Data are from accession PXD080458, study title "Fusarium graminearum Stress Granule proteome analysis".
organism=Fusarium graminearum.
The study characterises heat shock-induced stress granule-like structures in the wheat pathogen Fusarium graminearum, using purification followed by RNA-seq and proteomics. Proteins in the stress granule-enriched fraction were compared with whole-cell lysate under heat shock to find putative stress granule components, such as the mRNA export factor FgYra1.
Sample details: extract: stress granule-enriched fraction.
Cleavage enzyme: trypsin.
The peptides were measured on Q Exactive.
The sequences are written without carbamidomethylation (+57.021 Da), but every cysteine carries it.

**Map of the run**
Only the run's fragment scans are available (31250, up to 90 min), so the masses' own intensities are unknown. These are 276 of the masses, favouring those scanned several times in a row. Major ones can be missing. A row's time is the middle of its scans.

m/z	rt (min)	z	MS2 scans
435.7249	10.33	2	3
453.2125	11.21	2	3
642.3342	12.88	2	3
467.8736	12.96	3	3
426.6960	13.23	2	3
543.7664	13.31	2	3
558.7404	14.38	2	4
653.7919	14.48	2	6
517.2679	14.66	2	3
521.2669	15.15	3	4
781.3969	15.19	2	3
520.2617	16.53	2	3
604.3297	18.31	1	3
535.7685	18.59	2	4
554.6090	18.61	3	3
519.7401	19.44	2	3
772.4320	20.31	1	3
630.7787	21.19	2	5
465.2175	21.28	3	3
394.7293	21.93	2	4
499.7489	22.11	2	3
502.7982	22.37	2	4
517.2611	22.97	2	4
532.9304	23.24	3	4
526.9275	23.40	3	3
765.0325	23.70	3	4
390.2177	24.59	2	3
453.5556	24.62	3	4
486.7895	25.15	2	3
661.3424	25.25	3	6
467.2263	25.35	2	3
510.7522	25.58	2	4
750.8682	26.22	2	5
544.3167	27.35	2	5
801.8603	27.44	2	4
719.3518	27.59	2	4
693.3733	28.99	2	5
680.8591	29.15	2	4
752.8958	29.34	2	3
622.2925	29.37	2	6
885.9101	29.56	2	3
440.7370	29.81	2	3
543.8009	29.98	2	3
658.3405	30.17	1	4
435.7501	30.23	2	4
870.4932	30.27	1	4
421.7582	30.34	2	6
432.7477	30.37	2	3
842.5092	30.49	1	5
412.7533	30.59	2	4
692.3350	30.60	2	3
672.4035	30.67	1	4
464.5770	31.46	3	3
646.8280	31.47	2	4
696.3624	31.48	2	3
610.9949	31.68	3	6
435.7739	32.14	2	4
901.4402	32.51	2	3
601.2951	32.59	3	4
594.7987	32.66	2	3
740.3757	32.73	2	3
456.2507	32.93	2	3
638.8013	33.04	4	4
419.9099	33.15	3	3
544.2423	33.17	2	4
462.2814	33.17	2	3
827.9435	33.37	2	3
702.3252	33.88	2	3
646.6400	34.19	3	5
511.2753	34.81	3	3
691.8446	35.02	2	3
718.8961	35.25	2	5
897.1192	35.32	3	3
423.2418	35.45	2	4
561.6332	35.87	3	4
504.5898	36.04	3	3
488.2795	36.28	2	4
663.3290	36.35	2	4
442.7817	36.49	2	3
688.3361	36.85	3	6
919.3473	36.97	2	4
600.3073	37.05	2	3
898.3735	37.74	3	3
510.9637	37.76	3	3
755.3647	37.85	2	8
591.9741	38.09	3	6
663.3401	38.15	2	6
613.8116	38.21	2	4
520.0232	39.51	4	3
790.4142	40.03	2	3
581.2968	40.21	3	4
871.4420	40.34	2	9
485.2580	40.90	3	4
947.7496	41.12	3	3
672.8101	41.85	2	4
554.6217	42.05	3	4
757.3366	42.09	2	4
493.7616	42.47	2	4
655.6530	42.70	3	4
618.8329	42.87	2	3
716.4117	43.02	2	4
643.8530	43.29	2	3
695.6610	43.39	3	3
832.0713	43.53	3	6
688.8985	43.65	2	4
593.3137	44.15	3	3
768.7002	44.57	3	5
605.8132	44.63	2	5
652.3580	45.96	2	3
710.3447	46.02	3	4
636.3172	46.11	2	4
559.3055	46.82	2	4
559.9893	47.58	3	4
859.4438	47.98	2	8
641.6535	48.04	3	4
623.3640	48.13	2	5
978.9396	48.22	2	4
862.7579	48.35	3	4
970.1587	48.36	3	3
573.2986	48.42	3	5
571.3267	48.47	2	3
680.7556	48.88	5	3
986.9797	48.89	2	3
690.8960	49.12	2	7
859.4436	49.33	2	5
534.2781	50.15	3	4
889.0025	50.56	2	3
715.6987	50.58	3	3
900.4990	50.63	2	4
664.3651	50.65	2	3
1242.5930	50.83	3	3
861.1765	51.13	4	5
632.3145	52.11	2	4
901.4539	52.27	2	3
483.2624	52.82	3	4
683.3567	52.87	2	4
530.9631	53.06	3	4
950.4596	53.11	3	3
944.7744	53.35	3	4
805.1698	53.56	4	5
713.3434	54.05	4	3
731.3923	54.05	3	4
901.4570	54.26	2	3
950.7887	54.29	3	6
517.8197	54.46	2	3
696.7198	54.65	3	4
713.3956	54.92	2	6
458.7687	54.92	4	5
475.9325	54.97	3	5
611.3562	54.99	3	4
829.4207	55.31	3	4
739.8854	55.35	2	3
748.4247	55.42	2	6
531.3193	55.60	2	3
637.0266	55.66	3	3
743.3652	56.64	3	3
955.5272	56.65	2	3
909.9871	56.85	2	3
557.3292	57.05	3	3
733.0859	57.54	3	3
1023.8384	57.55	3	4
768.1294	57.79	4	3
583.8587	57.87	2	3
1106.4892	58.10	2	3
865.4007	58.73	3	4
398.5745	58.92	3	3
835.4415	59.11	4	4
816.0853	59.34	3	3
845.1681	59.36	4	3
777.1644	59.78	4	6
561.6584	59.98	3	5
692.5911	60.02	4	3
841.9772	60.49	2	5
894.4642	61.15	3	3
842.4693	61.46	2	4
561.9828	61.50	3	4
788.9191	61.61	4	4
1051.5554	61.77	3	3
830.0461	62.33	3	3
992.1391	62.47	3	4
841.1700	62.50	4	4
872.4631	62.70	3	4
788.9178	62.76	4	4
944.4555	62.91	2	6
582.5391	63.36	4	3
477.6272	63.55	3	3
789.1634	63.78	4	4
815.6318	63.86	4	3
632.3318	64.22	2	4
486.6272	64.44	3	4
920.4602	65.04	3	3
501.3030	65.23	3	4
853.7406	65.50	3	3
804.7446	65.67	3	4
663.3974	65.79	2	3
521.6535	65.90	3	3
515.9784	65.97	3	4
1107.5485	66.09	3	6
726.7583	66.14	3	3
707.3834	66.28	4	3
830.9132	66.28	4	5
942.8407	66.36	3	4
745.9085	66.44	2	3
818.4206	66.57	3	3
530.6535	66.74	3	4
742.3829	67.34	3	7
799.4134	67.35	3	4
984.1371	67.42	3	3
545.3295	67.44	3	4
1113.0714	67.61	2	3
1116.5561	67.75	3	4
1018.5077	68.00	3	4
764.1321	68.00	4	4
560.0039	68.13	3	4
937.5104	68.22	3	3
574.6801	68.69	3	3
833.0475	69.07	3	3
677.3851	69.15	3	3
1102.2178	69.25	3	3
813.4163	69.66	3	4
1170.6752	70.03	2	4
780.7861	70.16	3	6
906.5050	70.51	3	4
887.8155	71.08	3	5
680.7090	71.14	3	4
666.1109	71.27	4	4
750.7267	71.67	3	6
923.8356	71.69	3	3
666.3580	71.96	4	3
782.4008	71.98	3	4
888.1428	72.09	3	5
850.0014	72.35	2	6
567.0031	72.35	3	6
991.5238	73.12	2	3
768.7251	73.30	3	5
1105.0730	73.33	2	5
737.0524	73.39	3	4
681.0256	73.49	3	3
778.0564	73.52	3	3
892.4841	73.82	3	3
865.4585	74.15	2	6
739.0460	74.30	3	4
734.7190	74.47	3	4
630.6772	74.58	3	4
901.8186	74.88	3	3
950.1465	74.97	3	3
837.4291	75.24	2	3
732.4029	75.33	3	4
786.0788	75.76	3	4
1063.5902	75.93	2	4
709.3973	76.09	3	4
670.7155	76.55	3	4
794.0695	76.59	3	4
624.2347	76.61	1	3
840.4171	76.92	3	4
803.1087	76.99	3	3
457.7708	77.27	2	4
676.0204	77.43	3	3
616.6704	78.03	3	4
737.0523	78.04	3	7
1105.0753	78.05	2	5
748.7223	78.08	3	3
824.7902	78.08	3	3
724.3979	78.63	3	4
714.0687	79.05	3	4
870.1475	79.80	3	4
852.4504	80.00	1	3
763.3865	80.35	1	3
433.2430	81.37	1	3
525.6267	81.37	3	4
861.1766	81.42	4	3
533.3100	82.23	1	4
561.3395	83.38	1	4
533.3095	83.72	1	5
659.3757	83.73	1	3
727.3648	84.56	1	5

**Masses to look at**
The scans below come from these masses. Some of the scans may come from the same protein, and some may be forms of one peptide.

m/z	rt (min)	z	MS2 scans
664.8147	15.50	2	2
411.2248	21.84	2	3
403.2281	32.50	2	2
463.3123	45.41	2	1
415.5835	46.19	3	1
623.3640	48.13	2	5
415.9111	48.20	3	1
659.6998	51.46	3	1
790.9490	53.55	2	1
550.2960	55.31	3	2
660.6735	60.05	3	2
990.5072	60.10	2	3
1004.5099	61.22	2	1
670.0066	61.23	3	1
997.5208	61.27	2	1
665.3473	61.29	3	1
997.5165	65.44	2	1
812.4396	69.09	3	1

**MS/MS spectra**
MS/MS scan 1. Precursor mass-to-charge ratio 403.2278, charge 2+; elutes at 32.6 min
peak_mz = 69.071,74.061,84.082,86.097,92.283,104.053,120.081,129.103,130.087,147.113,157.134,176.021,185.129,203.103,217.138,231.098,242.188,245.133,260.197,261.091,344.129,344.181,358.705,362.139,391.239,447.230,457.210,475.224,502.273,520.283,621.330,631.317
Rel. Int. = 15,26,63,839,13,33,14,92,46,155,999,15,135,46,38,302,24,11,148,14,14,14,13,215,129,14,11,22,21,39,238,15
Ions assigned:
- 74.061: immonium T
- 84.082: immonium K-NH3
- 86.097: immonium L/I
- 104.053: immonium M
- 129.103: y_1-H2O
- 130.087: y_1-NH3
- 147.113: y_1
- 157.134: a_2
- 185.129: b_2
- 203.103: internal TE-CO
- 217.138: internal ML-CO
- 231.098: internal TE
- 242.188: y_2-H2O
- 245.133: internal ML
- 260.197: y_2
- 261.091: internal EM
- 344.129: internal TEM-H2O
- 344.181: internal ITE
- 358.705: y_6-H2O^2
- 362.139: internal TEM
- 391.239: y_3
- 475.224: internal ITEM
- 502.273: y_4-H2O
- 520.283: y_4
- 621.330: y_5
Proposed sequence: AITEMLK (prob. 0.99)
Protein: 60S ribosomal protein L7 (FUG_LOCUS477604, A0A4E9EIP7, Gibberella zeae)

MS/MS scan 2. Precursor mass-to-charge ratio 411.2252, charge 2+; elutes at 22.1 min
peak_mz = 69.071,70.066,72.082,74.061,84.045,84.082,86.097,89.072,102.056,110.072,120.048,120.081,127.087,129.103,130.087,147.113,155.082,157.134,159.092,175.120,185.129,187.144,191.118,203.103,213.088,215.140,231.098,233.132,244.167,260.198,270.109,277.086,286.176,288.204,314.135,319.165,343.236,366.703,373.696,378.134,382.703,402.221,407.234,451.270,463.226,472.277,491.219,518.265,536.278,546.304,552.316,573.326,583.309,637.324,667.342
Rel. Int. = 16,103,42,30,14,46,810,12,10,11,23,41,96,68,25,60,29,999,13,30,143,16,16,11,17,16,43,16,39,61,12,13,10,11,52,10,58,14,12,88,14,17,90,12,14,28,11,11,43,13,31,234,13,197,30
Compared with scan 1, the neutral mass is about 15.99 Da heavier. The peaks in common include scan 1's b_2, y_1 and y_2. Shifted by that mass: that scan's y_3 to 407.234, y_4 to 536.278, y_5 to 637.324.
Ions assigned:
- 74.061: immonium T
- 84.045: immonium E-H2O
- 84.082: immonium K-NH3
- 86.097: immonium L/I
- 102.056: immonium E
- 129.103: y_1-H2O
- 130.087: y_1-NH3
- 147.113: y_1
- 157.134: a_2
- 185.129: b_2
- 187.144: internal IT-CO
- 203.103: internal TE-CO
- 213.088: internal TE-H2O
- 215.140: internal IT
- 231.098: internal TE
- 260.198: y_2
- 277.086: internal EM[+15.9949]
- 286.176: b_3
- 319.165: y_5^2
- 343.236: y_3-CH4SO
- 366.703: y_6-H2O^2
- 378.134: internal TEM[+15.9949]
- 402.221: parent-H2O^2
- 407.234: y_3
- 472.277: y_4-CH4SO
- 491.219: internal ITEM[+15.9949]
- 518.265: y_4-H2O
- 536.278: y_4
- 573.326: y_5-CH4SO
- 637.324: y_5
Proposed sequence: AITEM[+15.9949]LK (prob. 0.99)
Protein: 60S ribosomal protein L7 (FUG_LOCUS477604, A0A4E9EIP7, Gibberella zeae)
Probable second peptide in the scan: GPDTYIR (2+, m/z 411.21): b_2 155.082, y_1 175.120, b_3 270.109, y_2 288.204, y_3 451.270, y_4 552.316, y_5 667.342

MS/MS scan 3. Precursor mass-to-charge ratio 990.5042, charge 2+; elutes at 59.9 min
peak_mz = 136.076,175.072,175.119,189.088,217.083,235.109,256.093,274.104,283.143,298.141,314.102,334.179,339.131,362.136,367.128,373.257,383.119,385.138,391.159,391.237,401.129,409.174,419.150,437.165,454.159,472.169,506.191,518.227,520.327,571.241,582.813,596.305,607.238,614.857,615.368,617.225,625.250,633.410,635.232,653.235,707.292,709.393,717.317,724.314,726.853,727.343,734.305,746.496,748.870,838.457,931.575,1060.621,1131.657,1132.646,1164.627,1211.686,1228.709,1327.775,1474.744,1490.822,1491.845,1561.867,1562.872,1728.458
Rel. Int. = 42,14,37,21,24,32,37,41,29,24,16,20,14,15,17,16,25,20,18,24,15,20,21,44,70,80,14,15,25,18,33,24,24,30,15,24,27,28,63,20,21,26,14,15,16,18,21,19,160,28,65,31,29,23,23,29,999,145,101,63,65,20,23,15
Ions assigned:
- 136.076: immonium Y
- 175.119: y_1
- 189.088: a_2
- 217.083: b_2
- 235.109: internal AY
- 256.093: internal DSA-H2O
- 274.104: internal DSA
- 298.141: internal PAE
- 314.102: b_3-H2O
- 334.179: internal AYV
- 373.257: y_3
- 401.129: b_4-H2O
- 437.165: internal DSAY
- 472.169: b_5-H2O
- 520.327: y_4
- 596.305: internal PAEANL
- 614.857: y_11^2
- 633.410: y_5
- 635.232: b_6-H2O
- 734.305: b_7-H2O
- 746.496: y_6
- 931.575: y_8
- 1060.621: y_9
- 1131.657: y_10
- 1211.686: y_11-NH3
- 1228.709: y_11
- 1327.775: y_12
- 1561.867: y_14
- 1562.872: y_14 M+1
Proposed sequence: SEDSAYVPAEANLIFVVR (prob. 0.99)
Protein: 60S ribosomal protein L7 (FUG_LOCUS477604, A0A4E9EIP7, Gibberella zeae)

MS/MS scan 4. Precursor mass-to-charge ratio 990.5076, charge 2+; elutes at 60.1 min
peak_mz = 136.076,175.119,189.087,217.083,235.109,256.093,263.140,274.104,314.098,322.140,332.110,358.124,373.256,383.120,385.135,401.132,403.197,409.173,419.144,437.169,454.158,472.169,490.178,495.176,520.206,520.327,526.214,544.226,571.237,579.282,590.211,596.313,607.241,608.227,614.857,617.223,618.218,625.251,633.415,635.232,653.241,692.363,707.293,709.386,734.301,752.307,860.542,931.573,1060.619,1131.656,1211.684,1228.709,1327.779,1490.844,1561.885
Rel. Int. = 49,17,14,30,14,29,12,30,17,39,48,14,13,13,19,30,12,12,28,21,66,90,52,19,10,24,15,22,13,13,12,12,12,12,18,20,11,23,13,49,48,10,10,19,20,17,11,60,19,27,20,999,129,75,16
Same precursor as scan 3 and at about the same time. The peaks in common include scan 3's y_5, y_8, y_9, y_10, y_11, y_11^2, y_12 and y_14.
Ions assigned:
- 136.076: immonium Y
- 175.119: y_1
- 189.087: a_2
- 217.083: b_2
- 235.109: internal AY
- 256.093: internal DSA-H2O
- 263.140: internal YV
- 274.104: internal DSA
- 314.098: b_3-H2O
- 322.140: internal SAY
- 332.110: b_3
- 373.256: y_3
- 401.132: b_4-H2O
- 419.144: b_4
- 437.169: internal DSAY
- 472.169: b_5-H2O
- 490.178: b_5
- 520.327: y_4
- 614.857: y_11^2
- 625.251: a_6
- 633.415: y_5
- 635.232: b_6-H2O
- 653.241: b_6
- 734.301: b_7-H2O
- 752.307: b_7
- 860.542: y_7
- 931.573: y_8
- 1060.619: y_9
- 1131.656: y_10
- 1211.684: y_11-NH3
- 1228.709: y_11
- 1327.779: y_12
- 1490.844: y_13
- 1561.885: y_14
Proposed sequence: SEDSAYVPAEANLIFVVR (prob. 0.99)
Protein: 60S ribosomal protein L7 (FUG_LOCUS477604, A0A4E9EIP7, Gibberella zeae)

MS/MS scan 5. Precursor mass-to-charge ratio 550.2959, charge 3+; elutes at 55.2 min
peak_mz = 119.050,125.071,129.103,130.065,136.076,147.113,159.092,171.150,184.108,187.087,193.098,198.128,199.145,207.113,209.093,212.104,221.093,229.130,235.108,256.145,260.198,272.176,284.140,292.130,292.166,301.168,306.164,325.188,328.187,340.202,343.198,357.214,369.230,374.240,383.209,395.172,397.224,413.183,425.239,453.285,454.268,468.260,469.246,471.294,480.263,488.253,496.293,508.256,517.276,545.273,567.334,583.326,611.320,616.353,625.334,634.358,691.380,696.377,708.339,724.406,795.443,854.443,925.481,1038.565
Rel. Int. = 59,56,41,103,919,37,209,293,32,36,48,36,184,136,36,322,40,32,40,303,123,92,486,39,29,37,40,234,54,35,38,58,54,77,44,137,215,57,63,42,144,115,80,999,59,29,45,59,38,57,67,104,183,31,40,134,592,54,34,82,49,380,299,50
Ions assigned:
- 129.103: y_1-H2O
- 136.076: immonium Y
- 147.113: y_1
- 159.092: immonium W
- 171.150: a_2
- 184.108: internal PN-CO
- 193.098: internal YG-CO
- 199.145: b_2
- 207.113: internal AY-CO
- 212.104: internal PN
- 221.093: internal YG
- 235.108: internal AY
- 256.145: internal PW-CO
- 260.198: y_2
- 284.140: internal PW
- 292.130: internal AYG
- 325.188: internal PNL
- 328.187: b_3
- 357.214: y_3-NH3
- 374.240: y_3
- 395.172: internal EPW-H2O
- 397.224: internal PWI
- 413.183: internal EPW
- 425.239: b_4
- 453.285: y_4-H2O
- 454.268: y_4-NH3
- 468.260: internal PWIA
- 471.294: y_4
- 488.253: internal YPNL
- 517.276: y_13^3
- 583.326: a_5
- 611.320: b_5
- 634.358: y_5
- 691.380: y_6
- 724.406: b_6
- 795.443: b_7
- 854.443: y_7
- 925.481: y_8
- 1038.565: y_9
Proposed sequence: VVEPWIAYGYPNLK (prob. 0.99)
Protein: 60S ribosomal protein L7 (FUG_LOCUS477604, A0A4E9EIP7, Gibberella zeae)

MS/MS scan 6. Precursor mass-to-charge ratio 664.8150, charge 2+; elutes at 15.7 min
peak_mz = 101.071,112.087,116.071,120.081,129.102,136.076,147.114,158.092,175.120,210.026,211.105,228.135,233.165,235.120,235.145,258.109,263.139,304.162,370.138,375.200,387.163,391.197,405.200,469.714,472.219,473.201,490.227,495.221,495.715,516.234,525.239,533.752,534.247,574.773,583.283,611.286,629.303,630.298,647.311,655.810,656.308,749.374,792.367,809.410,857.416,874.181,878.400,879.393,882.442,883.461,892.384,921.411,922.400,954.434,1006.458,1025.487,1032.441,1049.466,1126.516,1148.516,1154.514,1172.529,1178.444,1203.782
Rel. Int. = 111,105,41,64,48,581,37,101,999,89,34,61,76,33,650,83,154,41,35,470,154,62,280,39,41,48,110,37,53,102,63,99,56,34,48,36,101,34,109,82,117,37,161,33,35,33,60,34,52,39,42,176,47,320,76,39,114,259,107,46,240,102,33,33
Ions assigned:
- 101.071: immonium Q
- 112.087: immonium R-NH3
- 136.076: immonium Y
- 158.092: y_1-NH3
- 175.120: y_1
- 228.135: internal VQ
- 235.145: a_2
- 258.109: internal QE
- 263.139: b_2
- 304.162: y_2
- 375.200: y_3
- 391.197: b_3
- 405.200: y_6^2
- 472.219: y_4-H2O
- 473.201: y_4-NH3
- 490.227: y_4
- 525.239: y_8-NH3^2
- 533.752: y_8^2
- 574.773: y_9-NH3^2
- 583.283: y_9^2
- 629.303: y_5-NH3
- 655.810: parent-H2O^2
- 656.308: parent-NH3^2
- 792.367: y_6-NH3
- 921.411: y_7-NH3
- 954.434: b_7
- 1049.466: y_8-NH3
- 1126.516: a_9
- 1154.514: b_9
Proposed sequence: YVQEYRDAER (prob. 0.99)
Protein: 60S ribosomal protein L7 (FUG_LOCUS477604, A0A4E9EIP7, Gibberella zeae)

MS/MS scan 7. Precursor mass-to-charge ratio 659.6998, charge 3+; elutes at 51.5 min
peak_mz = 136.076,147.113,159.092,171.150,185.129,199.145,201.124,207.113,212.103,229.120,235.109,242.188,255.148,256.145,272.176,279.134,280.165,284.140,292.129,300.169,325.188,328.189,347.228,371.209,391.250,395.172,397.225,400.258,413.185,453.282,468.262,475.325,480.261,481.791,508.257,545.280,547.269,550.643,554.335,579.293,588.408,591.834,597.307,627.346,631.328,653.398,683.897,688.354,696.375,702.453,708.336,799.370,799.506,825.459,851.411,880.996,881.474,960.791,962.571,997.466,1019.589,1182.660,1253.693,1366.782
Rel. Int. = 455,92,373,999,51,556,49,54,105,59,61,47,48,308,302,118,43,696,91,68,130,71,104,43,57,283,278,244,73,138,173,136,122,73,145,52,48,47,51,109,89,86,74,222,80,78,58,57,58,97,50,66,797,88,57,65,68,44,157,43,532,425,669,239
Compared with scan 5, this peptide measures about 328.21 Da heavier. Recurring here: scan 5's b_2, b_3 and y_1. Shifted by that mass: scan 5's y_2 to 588.408 (y_5 here), y_3 to 702.453 (y_6 here), y_4 to 799.506 (y_7 here), y_5 to 962.571 (y_8 here), y_6 to 1019.589 (y_9 here).
Ions assigned:
- 136.076: immonium Y
- 147.113: y_1
- 159.092: immonium W
- 171.150: a_2
- 185.129: internal IA
- 199.145: b_2
- 201.124: internal TV
- 207.113: internal AY-CO
- 212.103: internal PN
- 229.120: internal VE
- 235.109: internal AY
- 242.188: internal LK
- 256.145: internal PW-CO
- 284.140: internal PW
- 292.129: internal AYG
- 325.188: internal PNL
- 328.189: b_3
- 347.228: y_3
- 371.209: internal WIA
- 391.250: y_7-H2O^2
- 395.172: internal EPW-H2O
- 397.225: internal PWI
- 400.258: y_7^2
- 413.185: internal EPW
- 453.282: internal PNLK
- 468.262: internal PWIA
- 475.325: y_4
- 481.791: y_8^2
- 550.643: y_14^3
- 554.335: internal PNLKT
- 588.408: y_5
- 591.834: y_10^2
- 627.346: y_11^2
- 631.328: internal PWIAY
- 653.398: internal PNLKTV
- 683.897: y_12^2
- 702.453: y_6
- 799.506: y_7
- 825.459: y_14^2
- 881.474: y_15-NH3^2
- 962.571: y_8
- 1019.589: y_9
- 1182.660: y_10
- 1253.693: y_11
- 1366.782: y_12
Proposed sequence: VVEPWIAYGYPNLKTVK (prob. 0.99)
Protein: 60S ribosomal protein L7 (FUG_LOCUS477604, A0A4E9EIP7, Gibberella zeae)

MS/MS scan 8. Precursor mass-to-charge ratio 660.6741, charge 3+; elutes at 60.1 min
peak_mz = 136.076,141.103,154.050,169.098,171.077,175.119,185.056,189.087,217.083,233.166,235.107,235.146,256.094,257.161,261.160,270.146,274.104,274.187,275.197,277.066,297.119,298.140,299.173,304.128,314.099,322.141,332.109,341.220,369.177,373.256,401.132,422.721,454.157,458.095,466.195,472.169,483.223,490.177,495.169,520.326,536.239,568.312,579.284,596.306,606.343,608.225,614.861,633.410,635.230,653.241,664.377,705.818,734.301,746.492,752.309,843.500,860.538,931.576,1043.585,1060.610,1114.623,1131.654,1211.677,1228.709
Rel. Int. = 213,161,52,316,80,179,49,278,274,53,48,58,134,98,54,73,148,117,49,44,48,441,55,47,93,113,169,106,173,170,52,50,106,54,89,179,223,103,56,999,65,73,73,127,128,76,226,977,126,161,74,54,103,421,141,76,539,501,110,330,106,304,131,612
The same neutral mass as scan 4, at another charge and at about the same time. Shared peaks include scan 4's y_4, y_5, y_7, y_8, y_9, y_10, y_11 and y_11^2.
Ions assigned:
- 136.076: immonium Y
- 141.103: internal PA-CO
- 169.098: internal PA
- 175.119: y_1
- 189.087: a_2
- 217.083: b_2
- 233.166: internal IF-CO
- 235.107: internal AY
- 256.094: internal DSA-H2O
- 257.161: y_2-NH3
- 261.160: internal IF
- 274.104: internal DSA
- 274.187: y_2
- 298.140: internal PAE
- 299.173: internal ANL
- 304.128: internal SAY-H2O
- 314.099: b_3-H2O
- 322.141: internal SAY
- 332.109: b_3
- 341.220: internal NLI
- 369.177: internal PAEA
- 373.256: y_3
- 401.132: b_4-H2O
- 472.169: b_5-H2O
- 483.223: internal PAEAN
- 490.177: b_5
- 520.326: y_4
- 596.306: internal PAEANL
- 606.343: y_11-NH3^2
- 614.861: y_11^2
- 633.410: y_5
- 635.230: b_6-H2O
- 653.241: b_6
- 734.301: b_7-H2O
- 746.492: y_6
- 752.309: b_7
- 843.500: y_7-NH3
- 860.538: y_7
- 931.576: y_8
- 1043.585: y_9-NH3
- 1060.610: y_9
- 1114.623: y_10-NH3
- 1131.654: y_10
- 1211.677: y_11-NH3
- 1228.709: y_11
Proposed sequence: SEDSAYVPAEANLIFVVR (prob. 0.99)
Protein: 60S ribosomal protein L7 (FUG_LOCUS477604, A0A4E9EIP7, Gibberella zeae)

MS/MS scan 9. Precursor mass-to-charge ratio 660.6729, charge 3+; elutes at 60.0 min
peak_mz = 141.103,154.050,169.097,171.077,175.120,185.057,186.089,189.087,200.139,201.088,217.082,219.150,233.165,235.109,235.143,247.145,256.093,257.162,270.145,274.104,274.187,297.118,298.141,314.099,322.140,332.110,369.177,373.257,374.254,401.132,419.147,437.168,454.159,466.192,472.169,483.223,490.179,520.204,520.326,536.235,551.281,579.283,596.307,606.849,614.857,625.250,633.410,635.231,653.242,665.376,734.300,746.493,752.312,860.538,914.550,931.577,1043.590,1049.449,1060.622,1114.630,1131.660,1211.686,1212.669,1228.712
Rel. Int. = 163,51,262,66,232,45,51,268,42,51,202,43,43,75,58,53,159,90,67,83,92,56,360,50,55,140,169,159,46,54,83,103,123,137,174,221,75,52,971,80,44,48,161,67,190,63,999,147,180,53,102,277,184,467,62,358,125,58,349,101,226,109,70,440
Same neutral mass as scan 3, in a different charge state and at about the same time. The peaks in common include scan 3's y_4, y_5, y_6, y_8, y_9, y_10, y_11 and y_11^2.
Ions assigned:
- 141.103: internal PA-CO
- 169.097: internal PA
- 175.120: y_1
- 186.089: internal AN
- 189.087: a_2
- 201.088: internal AE
- 217.082: b_2
- 219.150: internal FV-CO
- 235.109: internal AY
- 247.145: internal FV
- 256.093: internal DSA-H2O
- 257.162: y_2-NH3
- 274.104: internal DSA
- 274.187: y_2
- 298.141: internal PAE
- 314.099: b_3-H2O
- 322.140: internal SAY
- 332.110: b_3
- 369.177: internal PAEA
- 373.257: y_3
- 401.132: b_4-H2O
- 419.147: b_4
- 437.168: internal DSAY
- 472.169: b_5-H2O
- 483.223: internal PAEAN
- 490.179: b_5
- 520.326: y_4
- 596.307: internal PAEANL
- 614.857: y_11^2
- 625.250: a_6
- 633.410: y_5
- 635.231: b_6-H2O
- 653.242: b_6
- 734.300: b_7-H2O
- 746.493: y_6
- 752.312: b_7
- 860.538: y_7
- 914.550: y_8-NH3
- 931.577: y_8
- 1043.590: y_9-NH3
- 1049.449: b_10
- 1060.622: y_9
- 1114.630: y_10-NH3
- 1131.660: y_10
- 1211.686: y_11-NH3
- 1228.712: y_11
Proposed sequence: SEDSAYVPAEANLIFVVR (prob. 0.99)
Protein: 60S ribosomal protein L7 (FUG_LOCUS477604, A0A4E9EIP7, Gibberella zeae)

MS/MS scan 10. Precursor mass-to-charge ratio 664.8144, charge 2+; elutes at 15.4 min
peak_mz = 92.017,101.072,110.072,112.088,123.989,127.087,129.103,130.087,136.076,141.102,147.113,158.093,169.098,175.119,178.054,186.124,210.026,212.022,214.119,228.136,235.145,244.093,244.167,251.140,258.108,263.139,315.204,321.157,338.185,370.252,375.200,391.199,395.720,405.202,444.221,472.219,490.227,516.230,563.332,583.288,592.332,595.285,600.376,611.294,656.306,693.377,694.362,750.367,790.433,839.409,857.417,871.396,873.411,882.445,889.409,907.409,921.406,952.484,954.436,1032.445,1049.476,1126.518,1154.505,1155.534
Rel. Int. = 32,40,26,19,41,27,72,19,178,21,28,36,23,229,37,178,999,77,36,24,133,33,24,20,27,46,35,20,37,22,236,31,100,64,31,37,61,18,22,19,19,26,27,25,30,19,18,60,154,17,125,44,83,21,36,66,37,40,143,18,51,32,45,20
The same precursor as scan 6 and at about the same time. The peaks in common include that scan's b_3, b_7, b_9, y_1, y_3, y_4, y_6^2 and y_9^2.
Ions assigned:
- 101.072: immonium Q
- 112.088: immonium R-NH3
- 136.076: immonium Y
- 158.093: y_1-NH3
- 175.119: y_1
- 235.145: a_2
- 263.139: b_2
- 375.200: y_3
- 391.199: b_3
- 405.202: y_6^2
- 472.219: y_4-H2O
- 490.227: y_4
- 583.288: y_9^2
- 656.306: parent-NH3^2
- 839.409: b_6
- 921.406: y_7-NH3
- 954.436: b_7
- 1049.476: y_8-NH3
- 1126.518: a_9
- 1154.505: b_9
Proposed sequence: YVQEYRDAER (prob. 0.99)
Protein: 60S ribosomal protein L7 (FUG_LOCUS477604, A0A4E9EIP7, Gibberella zeae)

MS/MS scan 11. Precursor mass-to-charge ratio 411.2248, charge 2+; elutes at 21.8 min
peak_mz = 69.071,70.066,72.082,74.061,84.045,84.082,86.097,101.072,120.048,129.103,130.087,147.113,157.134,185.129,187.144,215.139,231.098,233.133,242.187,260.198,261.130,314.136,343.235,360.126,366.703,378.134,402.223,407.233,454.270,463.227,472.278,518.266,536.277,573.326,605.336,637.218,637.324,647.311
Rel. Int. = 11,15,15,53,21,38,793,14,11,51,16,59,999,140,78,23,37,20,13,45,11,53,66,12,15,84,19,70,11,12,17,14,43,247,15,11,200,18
Same precursor as scan 2 and at about the same time. Recurring here: scan 2's b_2, y_1, y_2, y_3, y_4 and y_5.
Ions assigned:
- 74.061: immonium T
- 84.045: immonium E-H2O
- 84.082: immonium K-NH3
- 86.097: immonium L/I
- 129.103: y_1-H2O
- 130.087: y_1-NH3
- 147.113: y_1
- 157.134: a_2
- 185.129: b_2
- 187.144: internal IT-CO
- 215.139: internal IT
- 231.098: internal TE
- 242.187: y_2-H2O
- 260.198: y_2
- 343.235: y_3-CH4SO
- 360.126: internal TEM[+15.9949]-H2O
- 366.703: y_6-H2O^2
- 378.134: internal TEM[+15.9949]
- 402.223: parent-H2O^2
- 407.233: y_3
- 472.278: y_4-CH4SO
- 518.266: y_4-H2O
- 536.277: y_4
- 573.326: y_5-CH4SO
- 637.324: y_5
Proposed sequence: AITEM[+15.9949]LK (prob. 0.99)
Protein: 60S ribosomal protein L7 (FUG_LOCUS477604, A0A4E9EIP7, Gibberella zeae)

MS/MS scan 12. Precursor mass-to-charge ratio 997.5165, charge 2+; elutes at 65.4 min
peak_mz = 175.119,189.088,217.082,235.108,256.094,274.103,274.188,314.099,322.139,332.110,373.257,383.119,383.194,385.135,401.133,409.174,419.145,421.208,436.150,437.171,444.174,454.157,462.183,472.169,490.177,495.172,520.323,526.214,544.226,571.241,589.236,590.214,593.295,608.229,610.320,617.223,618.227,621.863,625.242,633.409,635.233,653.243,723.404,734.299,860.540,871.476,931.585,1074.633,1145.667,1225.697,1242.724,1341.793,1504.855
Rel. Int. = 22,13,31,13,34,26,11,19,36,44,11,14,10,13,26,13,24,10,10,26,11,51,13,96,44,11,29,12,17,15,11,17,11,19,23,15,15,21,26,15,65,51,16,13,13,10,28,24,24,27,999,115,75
Compared with scan 4, this peptide measures about 14.02 Da heavier. Recurring here: that scan's b_4, b_5, b_6, y_1, y_3, y_4, y_5 and y_7. Moved by the same mass, divided by the ion's charge: that scan's y_9 to 1074.633, y_10 to 1145.667, y_11 to 1242.724, y_11^2 to 621.863, y_12 to 1341.793.
Ions assigned:
- 175.119: y_1
- 189.088: a_2
- 217.082: b_2
- 235.108: internal AY
- 256.094: internal DSA-H2O
- 274.103: internal DSA
- 274.188: y_2
- 314.099: b_3-H2O
- 322.139: internal SAY
- 332.110: b_3
- 373.257: y_3
- 383.194: internal PAE[+14.0157]A
- 401.133: b_4-H2O
- 419.145: b_4
- 421.208: internal SAYV
- 437.171: internal DSAY
- 462.183: a_5
- 472.169: b_5-H2O
- 490.177: b_5
- 520.323: y_4
- 610.320: internal PAE[+14.0157]ANL
- 621.863: y_11^2
- 633.409: y_5
- 635.233: b_6-H2O
- 653.243: b_6
- 734.299: b_7-H2O
- 860.540: y_7
- 1074.633: y_9
- 1145.667: y_10
- 1225.697: y_11-NH3
- 1242.724: y_11
- 1341.793: y_12
- 1504.855: y_13
Proposed sequence: SEDSAYVPAE[+14.0157]ANLIFVVR (prob. 0.90)
Protein: 60S ribosomal protein L7 (FUG_LOCUS477604, A0A4E9EIP7, Gibberella zeae)

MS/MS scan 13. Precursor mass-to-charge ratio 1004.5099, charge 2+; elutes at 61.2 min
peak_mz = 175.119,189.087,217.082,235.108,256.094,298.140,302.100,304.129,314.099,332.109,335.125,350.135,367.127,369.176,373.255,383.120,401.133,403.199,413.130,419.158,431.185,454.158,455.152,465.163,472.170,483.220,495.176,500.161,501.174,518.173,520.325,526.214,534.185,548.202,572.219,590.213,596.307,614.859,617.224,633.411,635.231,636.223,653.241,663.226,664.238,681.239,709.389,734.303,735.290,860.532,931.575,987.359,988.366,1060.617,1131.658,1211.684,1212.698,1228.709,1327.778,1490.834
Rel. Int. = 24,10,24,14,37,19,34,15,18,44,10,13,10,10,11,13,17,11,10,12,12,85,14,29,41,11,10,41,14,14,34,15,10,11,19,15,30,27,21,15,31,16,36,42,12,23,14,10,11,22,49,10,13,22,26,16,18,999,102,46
Compared with scan 4, this peptide measures about 28.00 Da heavier. Shared peaks include scan 4's y_7, y_8, y_9, y_10, y_11, y_11^2, y_12 and y_13. Shifted by that mass: scan 4's b_5 to 518.173, b_6 to 681.239.
Ions assigned:
- 175.119: y_1
- 189.087: a_2
- 217.082: b_2
- 235.108: internal AY
- 298.140: internal PAE
- 302.100: internal DS[+27.9949]A
- 314.099: b_3-H2O
- 332.109: b_3
- 350.135: internal S[+27.9949]AY
- 369.176: internal PAEA
- 373.255: y_3
- 465.163: internal DS[+27.9949]AY
- 483.220: internal PAEAN
- 500.161: b_5-H2O
- 518.173: b_5
- 520.325: y_4
- 596.307: internal PAEANL
- 614.859: y_11^2
- 633.411: y_5
- 653.241: a_6
- 663.226: b_6-H2O
- 681.239: b_6
- 860.532: y_7
- 931.575: y_8
- 1060.617: y_9
- 1131.658: y_10
- 1211.684: y_11-NH3
- 1228.709: y_11
- 1327.778: y_12
- 1490.834: y_13
Proposed sequence: SEDS[+27.9949]AYVPAEANLIFVVR (prob. 0.70)
Protein: 60S ribosomal protein L7 (FUG_LOCUS477604, A0A4E9EIP7, Gibberella zeae), if the peptide is right

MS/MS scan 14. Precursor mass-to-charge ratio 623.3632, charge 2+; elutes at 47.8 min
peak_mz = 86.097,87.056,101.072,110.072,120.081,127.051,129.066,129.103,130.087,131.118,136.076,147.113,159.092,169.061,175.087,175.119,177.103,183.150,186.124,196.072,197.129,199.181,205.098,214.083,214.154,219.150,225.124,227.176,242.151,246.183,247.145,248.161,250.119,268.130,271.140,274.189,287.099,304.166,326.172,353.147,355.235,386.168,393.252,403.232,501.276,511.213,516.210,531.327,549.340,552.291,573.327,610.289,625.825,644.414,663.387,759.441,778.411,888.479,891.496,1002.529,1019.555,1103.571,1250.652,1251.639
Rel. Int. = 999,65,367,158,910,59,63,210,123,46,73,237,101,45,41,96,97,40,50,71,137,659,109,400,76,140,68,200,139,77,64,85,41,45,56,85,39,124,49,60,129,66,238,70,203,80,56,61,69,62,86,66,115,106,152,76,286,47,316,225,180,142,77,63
Ions assigned:
- 86.097: immonium L/I
- 87.056: immonium N
- 101.072: immonium Q
- 120.081: immonium F
- 129.103: y_1-H2O
- 130.087: y_1-NH3
- 147.113: y_1
- 199.181: a_2
- 214.154: internal LQ-CO
- 219.150: internal VF-CO
- 227.176: b_2
- 242.151: internal LQ
- 246.183: y_2
- 247.145: internal VF
- 271.140: internal NGV
- 287.099: internal N[+0.9840]NG
- 304.166: internal GVF
- 355.235: b_3
- 386.168: internal N[+0.9840]NGV
- 393.252: y_3
- 549.340: y_5
- 663.387: y_6
- 778.411: y_7
- 891.496: y_8
- 1002.529: y_9-NH3
- 1019.555: y_9
Proposed sequence: LLQIN[+0.9840]NGVFVK (prob. 0.85); else LLQINN[+0.9840]GVFVK (prob. 0.10)
Too few site-determining ions to place the modification firmly.
Protein: 60S ribosomal protein L7 (FUG_LOCUS477604, A0A4E9EIP7, Gibberella zeae)

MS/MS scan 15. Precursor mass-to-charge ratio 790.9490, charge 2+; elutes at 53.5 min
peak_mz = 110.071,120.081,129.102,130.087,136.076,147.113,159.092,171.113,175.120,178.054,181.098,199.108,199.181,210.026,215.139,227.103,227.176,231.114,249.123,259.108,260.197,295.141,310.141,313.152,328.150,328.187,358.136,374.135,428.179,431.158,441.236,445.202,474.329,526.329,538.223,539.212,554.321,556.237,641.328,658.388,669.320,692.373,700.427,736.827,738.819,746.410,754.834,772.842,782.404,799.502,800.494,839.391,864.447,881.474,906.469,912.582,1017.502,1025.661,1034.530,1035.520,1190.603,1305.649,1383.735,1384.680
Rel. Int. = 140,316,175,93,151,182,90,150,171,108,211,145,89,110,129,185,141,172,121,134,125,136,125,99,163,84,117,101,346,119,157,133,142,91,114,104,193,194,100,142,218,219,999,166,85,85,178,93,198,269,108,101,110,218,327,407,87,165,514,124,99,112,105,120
Ions assigned:
- 129.102: y_1-H2O
- 130.087: y_1-NH3
- 147.113: y_1
- 171.113: a_2
- 181.098: b_2-H2O
- 199.108: b_2
- 199.181: internal IL-CO
- 215.139: internal TL
- 227.103: internal PE
- 227.176: internal IL
- 260.197: y_2
- 295.141: b_3-H2O
- 310.141: internal PET-H2O
- 313.152: b_3
- 328.150: internal PET
- 358.136: internal NDQ
- 428.179: b_4
- 441.236: internal PETL
- 474.329: y_4
- 538.223: b_5-H2O
- 539.212: b_5-NH3
- 554.321: internal PETLL
- 556.237: b_5
- 641.328: a_6
- 669.320: b_6
- 700.427: y_6
- 782.404: b_7
- 864.447: b_8-NH3
- 881.474: b_8
- 912.582: y_8
- 1025.661: y_9
- 1190.603: b_11-H2O
Proposed sequence: PTNDQILVPETLLK (prob. 0.99)
Protein: 60S ribosomal protein L7 (FUG_LOCUS477604, A0A4E9EIP7, Gibberella zeae)

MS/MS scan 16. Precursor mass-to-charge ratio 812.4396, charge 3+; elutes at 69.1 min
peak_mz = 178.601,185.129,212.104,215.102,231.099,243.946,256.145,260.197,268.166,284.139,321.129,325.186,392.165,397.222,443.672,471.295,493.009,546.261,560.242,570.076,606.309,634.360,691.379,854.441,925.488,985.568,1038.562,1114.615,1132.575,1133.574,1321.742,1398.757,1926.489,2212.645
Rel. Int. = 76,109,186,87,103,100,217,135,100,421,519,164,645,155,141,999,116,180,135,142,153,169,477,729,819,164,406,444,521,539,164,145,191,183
Against scan 5, the neutral mass is about 786.43 Da heavier. Recurring here: that scan's y_2, y_4, y_5, y_6, y_7, y_8 and y_9. Shifted by that mass: scan 5's b_2 to 985.568 (b_9 here), b_3 to 1114.615 (b_10 here).
Ions assigned:
- 185.129: b_2
- 212.104: internal PN
- 231.099: internal TE
- 256.145: internal PW-CO
- 260.197: y_2
- 268.166: b_3-H2O
- 284.139: internal PW
- 325.186: internal PNL
- 397.222: internal PWI
- 471.295: y_4
- 546.261: b_5
- 634.360: y_5
- 691.379: y_6
- 854.441: y_7
- 925.488: y_8
- 985.568: b_9
- 1038.562: y_9
- 1114.615: b_10
Proposed sequence: AITEMLKVVEPWIAYGYPNLK (prob. 0.99)
Protein: 60S ribosomal protein L7 (FUG_LOCUS477604, A0A4E9EIP7, Gibberella zeae)

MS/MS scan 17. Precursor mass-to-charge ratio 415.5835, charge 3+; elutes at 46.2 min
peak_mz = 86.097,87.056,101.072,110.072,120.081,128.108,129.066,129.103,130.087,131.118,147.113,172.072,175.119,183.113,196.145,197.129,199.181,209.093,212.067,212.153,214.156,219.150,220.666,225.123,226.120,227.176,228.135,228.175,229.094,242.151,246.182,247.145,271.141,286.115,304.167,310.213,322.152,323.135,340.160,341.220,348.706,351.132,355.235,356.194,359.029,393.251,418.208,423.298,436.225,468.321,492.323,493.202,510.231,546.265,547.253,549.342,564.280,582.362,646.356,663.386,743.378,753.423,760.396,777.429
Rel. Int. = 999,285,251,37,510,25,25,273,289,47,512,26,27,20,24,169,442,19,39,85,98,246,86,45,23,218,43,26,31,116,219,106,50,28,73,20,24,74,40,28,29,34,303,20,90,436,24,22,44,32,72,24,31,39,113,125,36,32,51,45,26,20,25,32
Relative to scan 14, this peptide measures about 0.98 Da lighter. Shared peaks include scan 14's b_2, b_3, y_1, y_2, y_3, y_5 and y_6. Moved by the same mass: scan 14's y_7 to 777.429.
Ions assigned:
- 86.097: immonium L/I
- 87.056: immonium N
- 101.072: immonium Q
- 120.081: immonium F
- 129.103: y_1-H2O
- 130.087: y_1-NH3
- 147.113: y_1
- 172.072: internal NG
- 197.129: y_3^2
- 199.181: a_2
- 214.156: internal LQ-CO
- 219.150: internal VF-CO
- 227.176: b_2
- 228.135: internal IN
- 229.094: internal NN
- 242.151: internal LQ
- 246.182: y_2
- 247.145: internal VF
- 271.141: internal NGV
- 286.115: internal NNG
- 304.167: internal GVF
- 355.235: b_3
- 356.194: internal QIN
- 393.251: y_3
- 418.208: internal NGVF
- 468.321: b_4
- 492.323: y_4
- 549.342: y_5
- 582.362: b_5
- 646.356: y_6-NH3
- 663.386: y_6
- 753.423: b_7
- 760.396: y_7-NH3
- 777.429: y_7
Proposed sequence: LLQINNGVFVK (prob. 0.99)
Protein: 60S ribosomal protein L7 (FUG_LOCUS477604, A0A4E9EIP7, Gibberella zeae)

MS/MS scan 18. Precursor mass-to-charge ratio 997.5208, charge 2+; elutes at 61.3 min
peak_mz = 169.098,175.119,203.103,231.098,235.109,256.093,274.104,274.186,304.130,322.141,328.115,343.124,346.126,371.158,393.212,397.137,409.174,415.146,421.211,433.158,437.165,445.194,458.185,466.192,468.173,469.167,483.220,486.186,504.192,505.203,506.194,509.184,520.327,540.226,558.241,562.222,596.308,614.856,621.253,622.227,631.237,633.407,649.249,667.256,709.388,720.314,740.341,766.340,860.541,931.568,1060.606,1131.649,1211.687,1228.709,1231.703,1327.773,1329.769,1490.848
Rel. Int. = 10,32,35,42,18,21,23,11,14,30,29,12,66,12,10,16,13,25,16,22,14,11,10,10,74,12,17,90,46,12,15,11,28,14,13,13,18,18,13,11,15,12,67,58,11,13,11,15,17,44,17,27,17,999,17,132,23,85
Same precursor as scan 12, but 4 min earlier. A modification may sit on another residue here, which would move the fragments between the two sites. The peaks in common include scan 12's y_1, y_2, y_4, y_5 and y_7.
Ions assigned:
- 169.098: internal PA
- 175.119: y_1
- 203.103: a_2
- 231.098: b_2
- 235.109: internal AY
- 256.093: internal DSA-H2O
- 274.104: internal DSA
- 274.186: y_2
- 304.130: internal SAY-H2O
- 322.141: internal SAY
- 328.115: b_3-H2O
- 346.126: b_3
- 415.146: b_4-H2O
- 421.211: internal SAYV
- 433.158: b_4
- 437.165: internal DSAY
- 483.220: internal PAEAN
- 486.186: b_5-H2O
- 504.192: b_5
- 520.327: y_4
- 596.308: internal PAEANL
- 614.856: y_11^2
- 633.407: y_5
- 649.249: b_6-H2O
- 667.256: b_6
- 766.340: b_7
- 860.541: y_7
- 931.568: y_8
- 1060.606: y_9
- 1131.649: y_10
- 1211.687: y_11-NH3
- 1228.709: y_11
- 1327.773: y_12
- 1490.848: y_13
Proposed sequence: SE[+14.0157]DSAYVPAEANLIFVVR (prob. 0.85)
Protein: 60S ribosomal protein L7 (FUG_LOCUS477604, A0A4E9EIP7, Gibberella zeae)

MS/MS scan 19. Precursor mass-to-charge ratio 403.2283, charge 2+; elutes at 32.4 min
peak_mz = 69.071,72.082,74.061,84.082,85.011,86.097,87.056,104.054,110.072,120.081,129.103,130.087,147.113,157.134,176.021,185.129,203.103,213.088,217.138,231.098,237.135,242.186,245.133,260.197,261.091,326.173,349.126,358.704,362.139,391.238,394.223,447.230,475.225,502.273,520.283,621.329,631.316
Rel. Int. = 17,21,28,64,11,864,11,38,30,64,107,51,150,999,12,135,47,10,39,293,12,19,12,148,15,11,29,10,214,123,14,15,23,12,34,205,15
The same precursor as scan 1 and at about the same time. Recurring here: scan 1's b_2, y_1, y_2, y_3, y_4 and y_5.
Ions assigned:
- 74.061: immonium T
- 84.082: immonium K-NH3
- 86.097: immonium L/I
- 104.054: immonium M
- 129.103: y_1-H2O
- 130.087: y_1-NH3
- 147.113: y_1
- 157.134: a_2
- 185.129: b_2
- 203.103: internal TE-CO
- 213.088: internal TE-H2O
- 217.138: internal ML-CO
- 231.098: internal TE
- 242.186: y_2-H2O
- 245.133: internal ML
- 260.197: y_2
- 261.091: internal EM
- 358.704: y_6-H2O^2
- 362.139: internal TEM
- 391.238: y_3
- 394.223: parent-H2O^2
- 475.225: internal ITEM
- 502.273: y_4-H2O
- 520.283: y_4
- 621.329: y_5
Proposed sequence: AITEMLK (prob. 0.99)
Protein: 60S ribosomal protein L7 (FUG_LOCUS477604, A0A4E9EIP7, Gibberella zeae)

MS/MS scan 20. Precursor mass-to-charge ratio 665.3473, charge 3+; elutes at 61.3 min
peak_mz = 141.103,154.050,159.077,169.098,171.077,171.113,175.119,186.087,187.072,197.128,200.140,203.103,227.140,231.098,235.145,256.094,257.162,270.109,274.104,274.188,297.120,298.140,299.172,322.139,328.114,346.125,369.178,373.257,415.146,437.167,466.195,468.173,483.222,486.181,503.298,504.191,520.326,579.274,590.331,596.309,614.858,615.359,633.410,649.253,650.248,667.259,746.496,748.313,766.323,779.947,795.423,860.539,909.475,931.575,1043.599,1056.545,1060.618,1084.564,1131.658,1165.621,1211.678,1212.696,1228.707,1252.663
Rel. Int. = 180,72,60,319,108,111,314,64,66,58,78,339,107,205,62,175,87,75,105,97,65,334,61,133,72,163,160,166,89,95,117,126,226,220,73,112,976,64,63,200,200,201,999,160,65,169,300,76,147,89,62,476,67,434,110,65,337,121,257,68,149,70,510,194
Same neutral mass as scan 12, in a different charge state, but 4 min earlier. A modification may sit on another residue here, which would move the fragments between the two sites. The peaks in common include scan 12's y_1, y_2, y_3, y_4, y_5 and y_7.
Ions assigned:
- 141.103: internal PA-CO
- 159.077: internal SA
- 169.098: internal PA
- 175.119: y_1
- 186.087: internal AN
- 197.128: internal VP
- 203.103: a_2
- 231.098: b_2
- 256.094: internal DSA-H2O
- 257.162: y_2-NH3
- 274.104: internal DSA
- 274.188: y_2
- 298.140: internal PAE
- 299.172: internal ANL
- 322.139: internal SAY
- 328.114: b_3-H2O
- 346.125: b_3
- 369.178: internal PAEA
- 373.257: y_3
- 415.146: b_4-H2O
- 437.167: internal DSAY
- 483.222: internal PAEAN
- 486.181: b_5-H2O
- 503.298: y_4-NH3
- 504.191: b_5
- 520.326: y_4
- 596.309: internal PAEANL
- 614.858: y_11^2
- 615.359: y_11^2 M+1
- 633.410: y_5
- 649.253: b_6-H2O
- 667.259: b_6
- 746.496: y_6
- 748.313: b_7-H2O
- 766.323: b_7
- 860.539: y_7
- 931.575: y_8
- 1043.599: y_9-NH3
- 1060.618: y_9
- 1131.658: y_10
- 1211.678: y_11-NH3
- 1228.707: y_11
Proposed sequence: SE[+14.0157]DSAYVPAEANLIFVVR (prob. 0.85)
Protein: 60S ribosomal protein L7 (FUG_LOCUS477604, A0A4E9EIP7, Gibberella zeae)

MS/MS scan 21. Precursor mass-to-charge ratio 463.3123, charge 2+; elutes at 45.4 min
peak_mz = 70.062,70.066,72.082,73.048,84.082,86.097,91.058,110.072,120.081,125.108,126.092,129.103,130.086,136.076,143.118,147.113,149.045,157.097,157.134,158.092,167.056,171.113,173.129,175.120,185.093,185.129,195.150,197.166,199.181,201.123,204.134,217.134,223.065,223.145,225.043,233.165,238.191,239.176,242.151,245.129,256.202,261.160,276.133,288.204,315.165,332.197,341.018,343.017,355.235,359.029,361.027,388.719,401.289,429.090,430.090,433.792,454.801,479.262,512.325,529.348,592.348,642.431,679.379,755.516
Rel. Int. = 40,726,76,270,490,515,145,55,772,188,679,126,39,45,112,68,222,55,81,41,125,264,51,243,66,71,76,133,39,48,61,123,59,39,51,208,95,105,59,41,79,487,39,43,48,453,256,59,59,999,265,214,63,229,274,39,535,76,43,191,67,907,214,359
Ions assigned:
- 84.082: immonium K-NH3
- 86.097: immonium L/I
- 143.118: a_1
- 158.092: y_1-NH3
- 171.113: b_1
- 175.120: y_1
- 256.202: a_2
- 288.204: y_2
- 355.235: internal ILQ
- 401.289: y_3
- 454.801: parent-NH3^2
- 512.325: y_4-NH3
- 529.348: y_4
- 642.431: y_5
- 755.516: y_6
Proposed sequence: [+42.0106]-KILQLLR (prob. 0.90)
Protein: 60S ribosomal protein L7 (FUG_LOCUS477604, A0A4E9EIP7, Gibberella zeae)

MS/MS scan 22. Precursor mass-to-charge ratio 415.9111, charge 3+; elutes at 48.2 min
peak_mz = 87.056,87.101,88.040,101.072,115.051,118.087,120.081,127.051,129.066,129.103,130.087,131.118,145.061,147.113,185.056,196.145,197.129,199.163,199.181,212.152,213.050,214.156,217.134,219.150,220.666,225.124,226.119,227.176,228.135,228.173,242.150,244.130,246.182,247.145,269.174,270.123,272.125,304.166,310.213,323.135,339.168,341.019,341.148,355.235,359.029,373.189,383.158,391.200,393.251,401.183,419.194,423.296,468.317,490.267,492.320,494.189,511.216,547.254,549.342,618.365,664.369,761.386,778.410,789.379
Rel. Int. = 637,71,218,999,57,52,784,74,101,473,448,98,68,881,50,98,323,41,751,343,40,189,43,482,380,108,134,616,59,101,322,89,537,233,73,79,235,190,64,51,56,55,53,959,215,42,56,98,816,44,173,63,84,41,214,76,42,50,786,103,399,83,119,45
The same neutral mass as scan 14, in a different charge state and at about the same time. A modification may sit on another residue here, which would move the fragments between the two sites. Recurring here: that scan's b_2, b_3, y_1, y_2, y_3, y_5 and y_7.
Ions assigned:
- 87.056: immonium N
- 101.072: immonium Q
- 120.081: immonium F
- 129.103: y_1-H2O
- 130.087: y_1-NH3
- 147.113: y_1
- 197.129: y_3^2
- 199.181: a_2
- 214.156: internal LQ-CO
- 219.150: internal VF-CO
- 227.176: b_2
- 228.135: internal IN
- 228.173: y_2-H2O
- 242.150: internal LQ
- 246.182: y_2
- 247.145: internal VF
- 272.125: internal N[+0.9840]GV
- 304.166: internal GVF
- 355.235: b_3
- 393.251: y_3
- 419.194: internal N[+0.9840]GVF
- 468.317: b_4
- 492.320: y_4
- 549.342: y_5
- 664.369: y_6
- 761.386: y_7-NH3
- 778.410: y_7
Proposed sequence: LLQINN[+0.9840]GVFVK (prob. 0.99)
Protein: 60S ribosomal protein L7 (FUG_LOCUS477604, A0A4E9EIP7, Gibberella zeae)

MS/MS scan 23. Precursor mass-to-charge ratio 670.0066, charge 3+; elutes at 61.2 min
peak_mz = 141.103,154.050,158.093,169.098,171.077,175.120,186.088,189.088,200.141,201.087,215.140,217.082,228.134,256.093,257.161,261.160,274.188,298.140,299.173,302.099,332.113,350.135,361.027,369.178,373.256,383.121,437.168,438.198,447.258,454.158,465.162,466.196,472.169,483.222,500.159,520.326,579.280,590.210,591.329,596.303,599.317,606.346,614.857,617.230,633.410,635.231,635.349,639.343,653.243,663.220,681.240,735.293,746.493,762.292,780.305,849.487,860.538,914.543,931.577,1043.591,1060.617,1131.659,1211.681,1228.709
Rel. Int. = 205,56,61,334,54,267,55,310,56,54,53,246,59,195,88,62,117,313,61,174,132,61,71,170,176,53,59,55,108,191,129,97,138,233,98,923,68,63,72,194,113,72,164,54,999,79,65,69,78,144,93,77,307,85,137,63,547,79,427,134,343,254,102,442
Relative to scan 4, the neutral mass is about 28.00 Da heavier. Shared peaks include that scan's y_4, y_5, y_7, y_8, y_9, y_10, y_11 and y_11^2. Shifted by that mass: that scan's b_6 to 681.240, b_7 to 780.305.
Ions assigned:
- 141.103: internal PA-CO
- 158.093: y_1-NH3
- 169.098: internal PA
- 175.120: y_1
- 186.088: internal AN
- 189.088: a_2
- 200.141: internal NL-CO
- 201.087: internal AE
- 217.082: b_2
- 228.134: internal NL
- 257.161: y_2-NH3
- 261.160: internal IF
- 274.188: y_2
- 298.140: internal PAE
- 299.173: internal ANL
- 302.099: internal DS[+27.9949]A
- 332.113: b_3
- 350.135: internal S[+27.9949]AY
- 369.178: internal PAEA
- 373.256: y_3
- 465.162: internal DS[+27.9949]AY
- 483.222: internal PAEAN
- 500.159: b_5-H2O
- 520.326: y_4
- 596.303: internal PAEANL
- 606.346: y_11-NH3^2
- 614.857: y_11^2
- 633.410: y_5
- 653.243: a_6
- 681.240: b_6
- 746.493: y_6
- 762.292: b_7-H2O
- 780.305: b_7
- 860.538: y_7
- 914.543: y_8-NH3
- 931.577: y_8
- 1043.591: y_9-NH3
- 1060.617: y_9
- 1131.659: y_10
- 1211.681: y_11-NH3
- 1228.709: y_11
Proposed sequence: SEDS[+27.9949]AYVPAEANLIFVVR (prob. 0.70)
Protein: 60S ribosomal protein L7 (FUG_LOCUS477604, A0A4E9EIP7, Gibberella zeae), if the peptide is right

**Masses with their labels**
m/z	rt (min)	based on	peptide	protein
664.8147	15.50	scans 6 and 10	YVQEYRDAER	60S ribosomal protein L7 (A0A4E9EIP7)
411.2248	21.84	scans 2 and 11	AITEM[+15.9949]LK	60S ribosomal protein L7 (A0A4E9EIP7)
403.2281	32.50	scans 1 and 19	AITEMLK	60S ribosomal protein L7 (A0A4E9EIP7)
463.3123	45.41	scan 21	[+42.0106]-KILQLLR	60S ribosomal protein L7 (A0A4E9EIP7)
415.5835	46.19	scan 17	LLQINNGVFVK	60S ribosomal protein L7 (A0A4E9EIP7)
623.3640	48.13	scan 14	LLQIN[+0.9840]NGVFVK (site uncertain)	60S ribosomal protein L7 (A0A4E9EIP7)
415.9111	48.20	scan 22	LLQINN[+0.9840]GVFVK	60S ribosomal protein L7 (A0A4E9EIP7)
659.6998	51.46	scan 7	VVEPWIAYGYPNLKTVK	60S ribosomal protein L7 (A0A4E9EIP7)
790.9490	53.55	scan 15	PTNDQILVPETLLK	60S ribosomal protein L7 (A0A4E9EIP7)
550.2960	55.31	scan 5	VVEPWIAYGYPNLK	60S ribosomal protein L7 (A0A4E9EIP7)
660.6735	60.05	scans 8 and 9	SEDSAYVPAEANLIFVVR	60S ribosomal protein L7 (A0A4E9EIP7)
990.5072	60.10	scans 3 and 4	SEDSAYVPAEANLIFVVR	60S ribosomal protein L7 (A0A4E9EIP7)
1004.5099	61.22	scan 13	SEDS[+27.9949]AYVPAEANLIFVVR (uncertain)	60S ribosomal protein L7 (A0A4E9EIP7), if the peptide is right
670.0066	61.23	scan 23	SEDS[+27.9949]AYVPAEANLIFVVR (uncertain)	60S ribosomal protein L7 (A0A4E9EIP7), if the peptide is right
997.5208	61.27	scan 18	SE[+14.0157]DSAYVPAEANLIFVVR	60S ribosomal protein L7 (A0A4E9EIP7)
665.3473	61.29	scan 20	SE[+14.0157]DSAYVPAEANLIFVVR	60S ribosomal protein L7 (A0A4E9EIP7)
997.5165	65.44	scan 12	SEDSAYVPAE[+14.0157]ANLIFVVR	60S ribosomal protein L7 (A0A4E9EIP7)
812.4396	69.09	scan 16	AITEMLKVVEPWIAYGYPNLK	60S ribosomal protein L7 (A0A4E9EIP7)

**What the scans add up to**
- Scans 1, 2, 3, 4, 5, 6, 7, 8, 9, 10, 11, 12, 14, 15, 16, 17, 18, 19, 20, 21 and 22: 9 peptides of 60S ribosomal protein L7 (FUG_LOCUS477604, A0A4E9EIP7, Gibberella zeae). These scans cover residues 48-61, 98-107, 118-135, 148-165 and 169-192 of its 290 residues. Scans 13 and 23 may belong here too.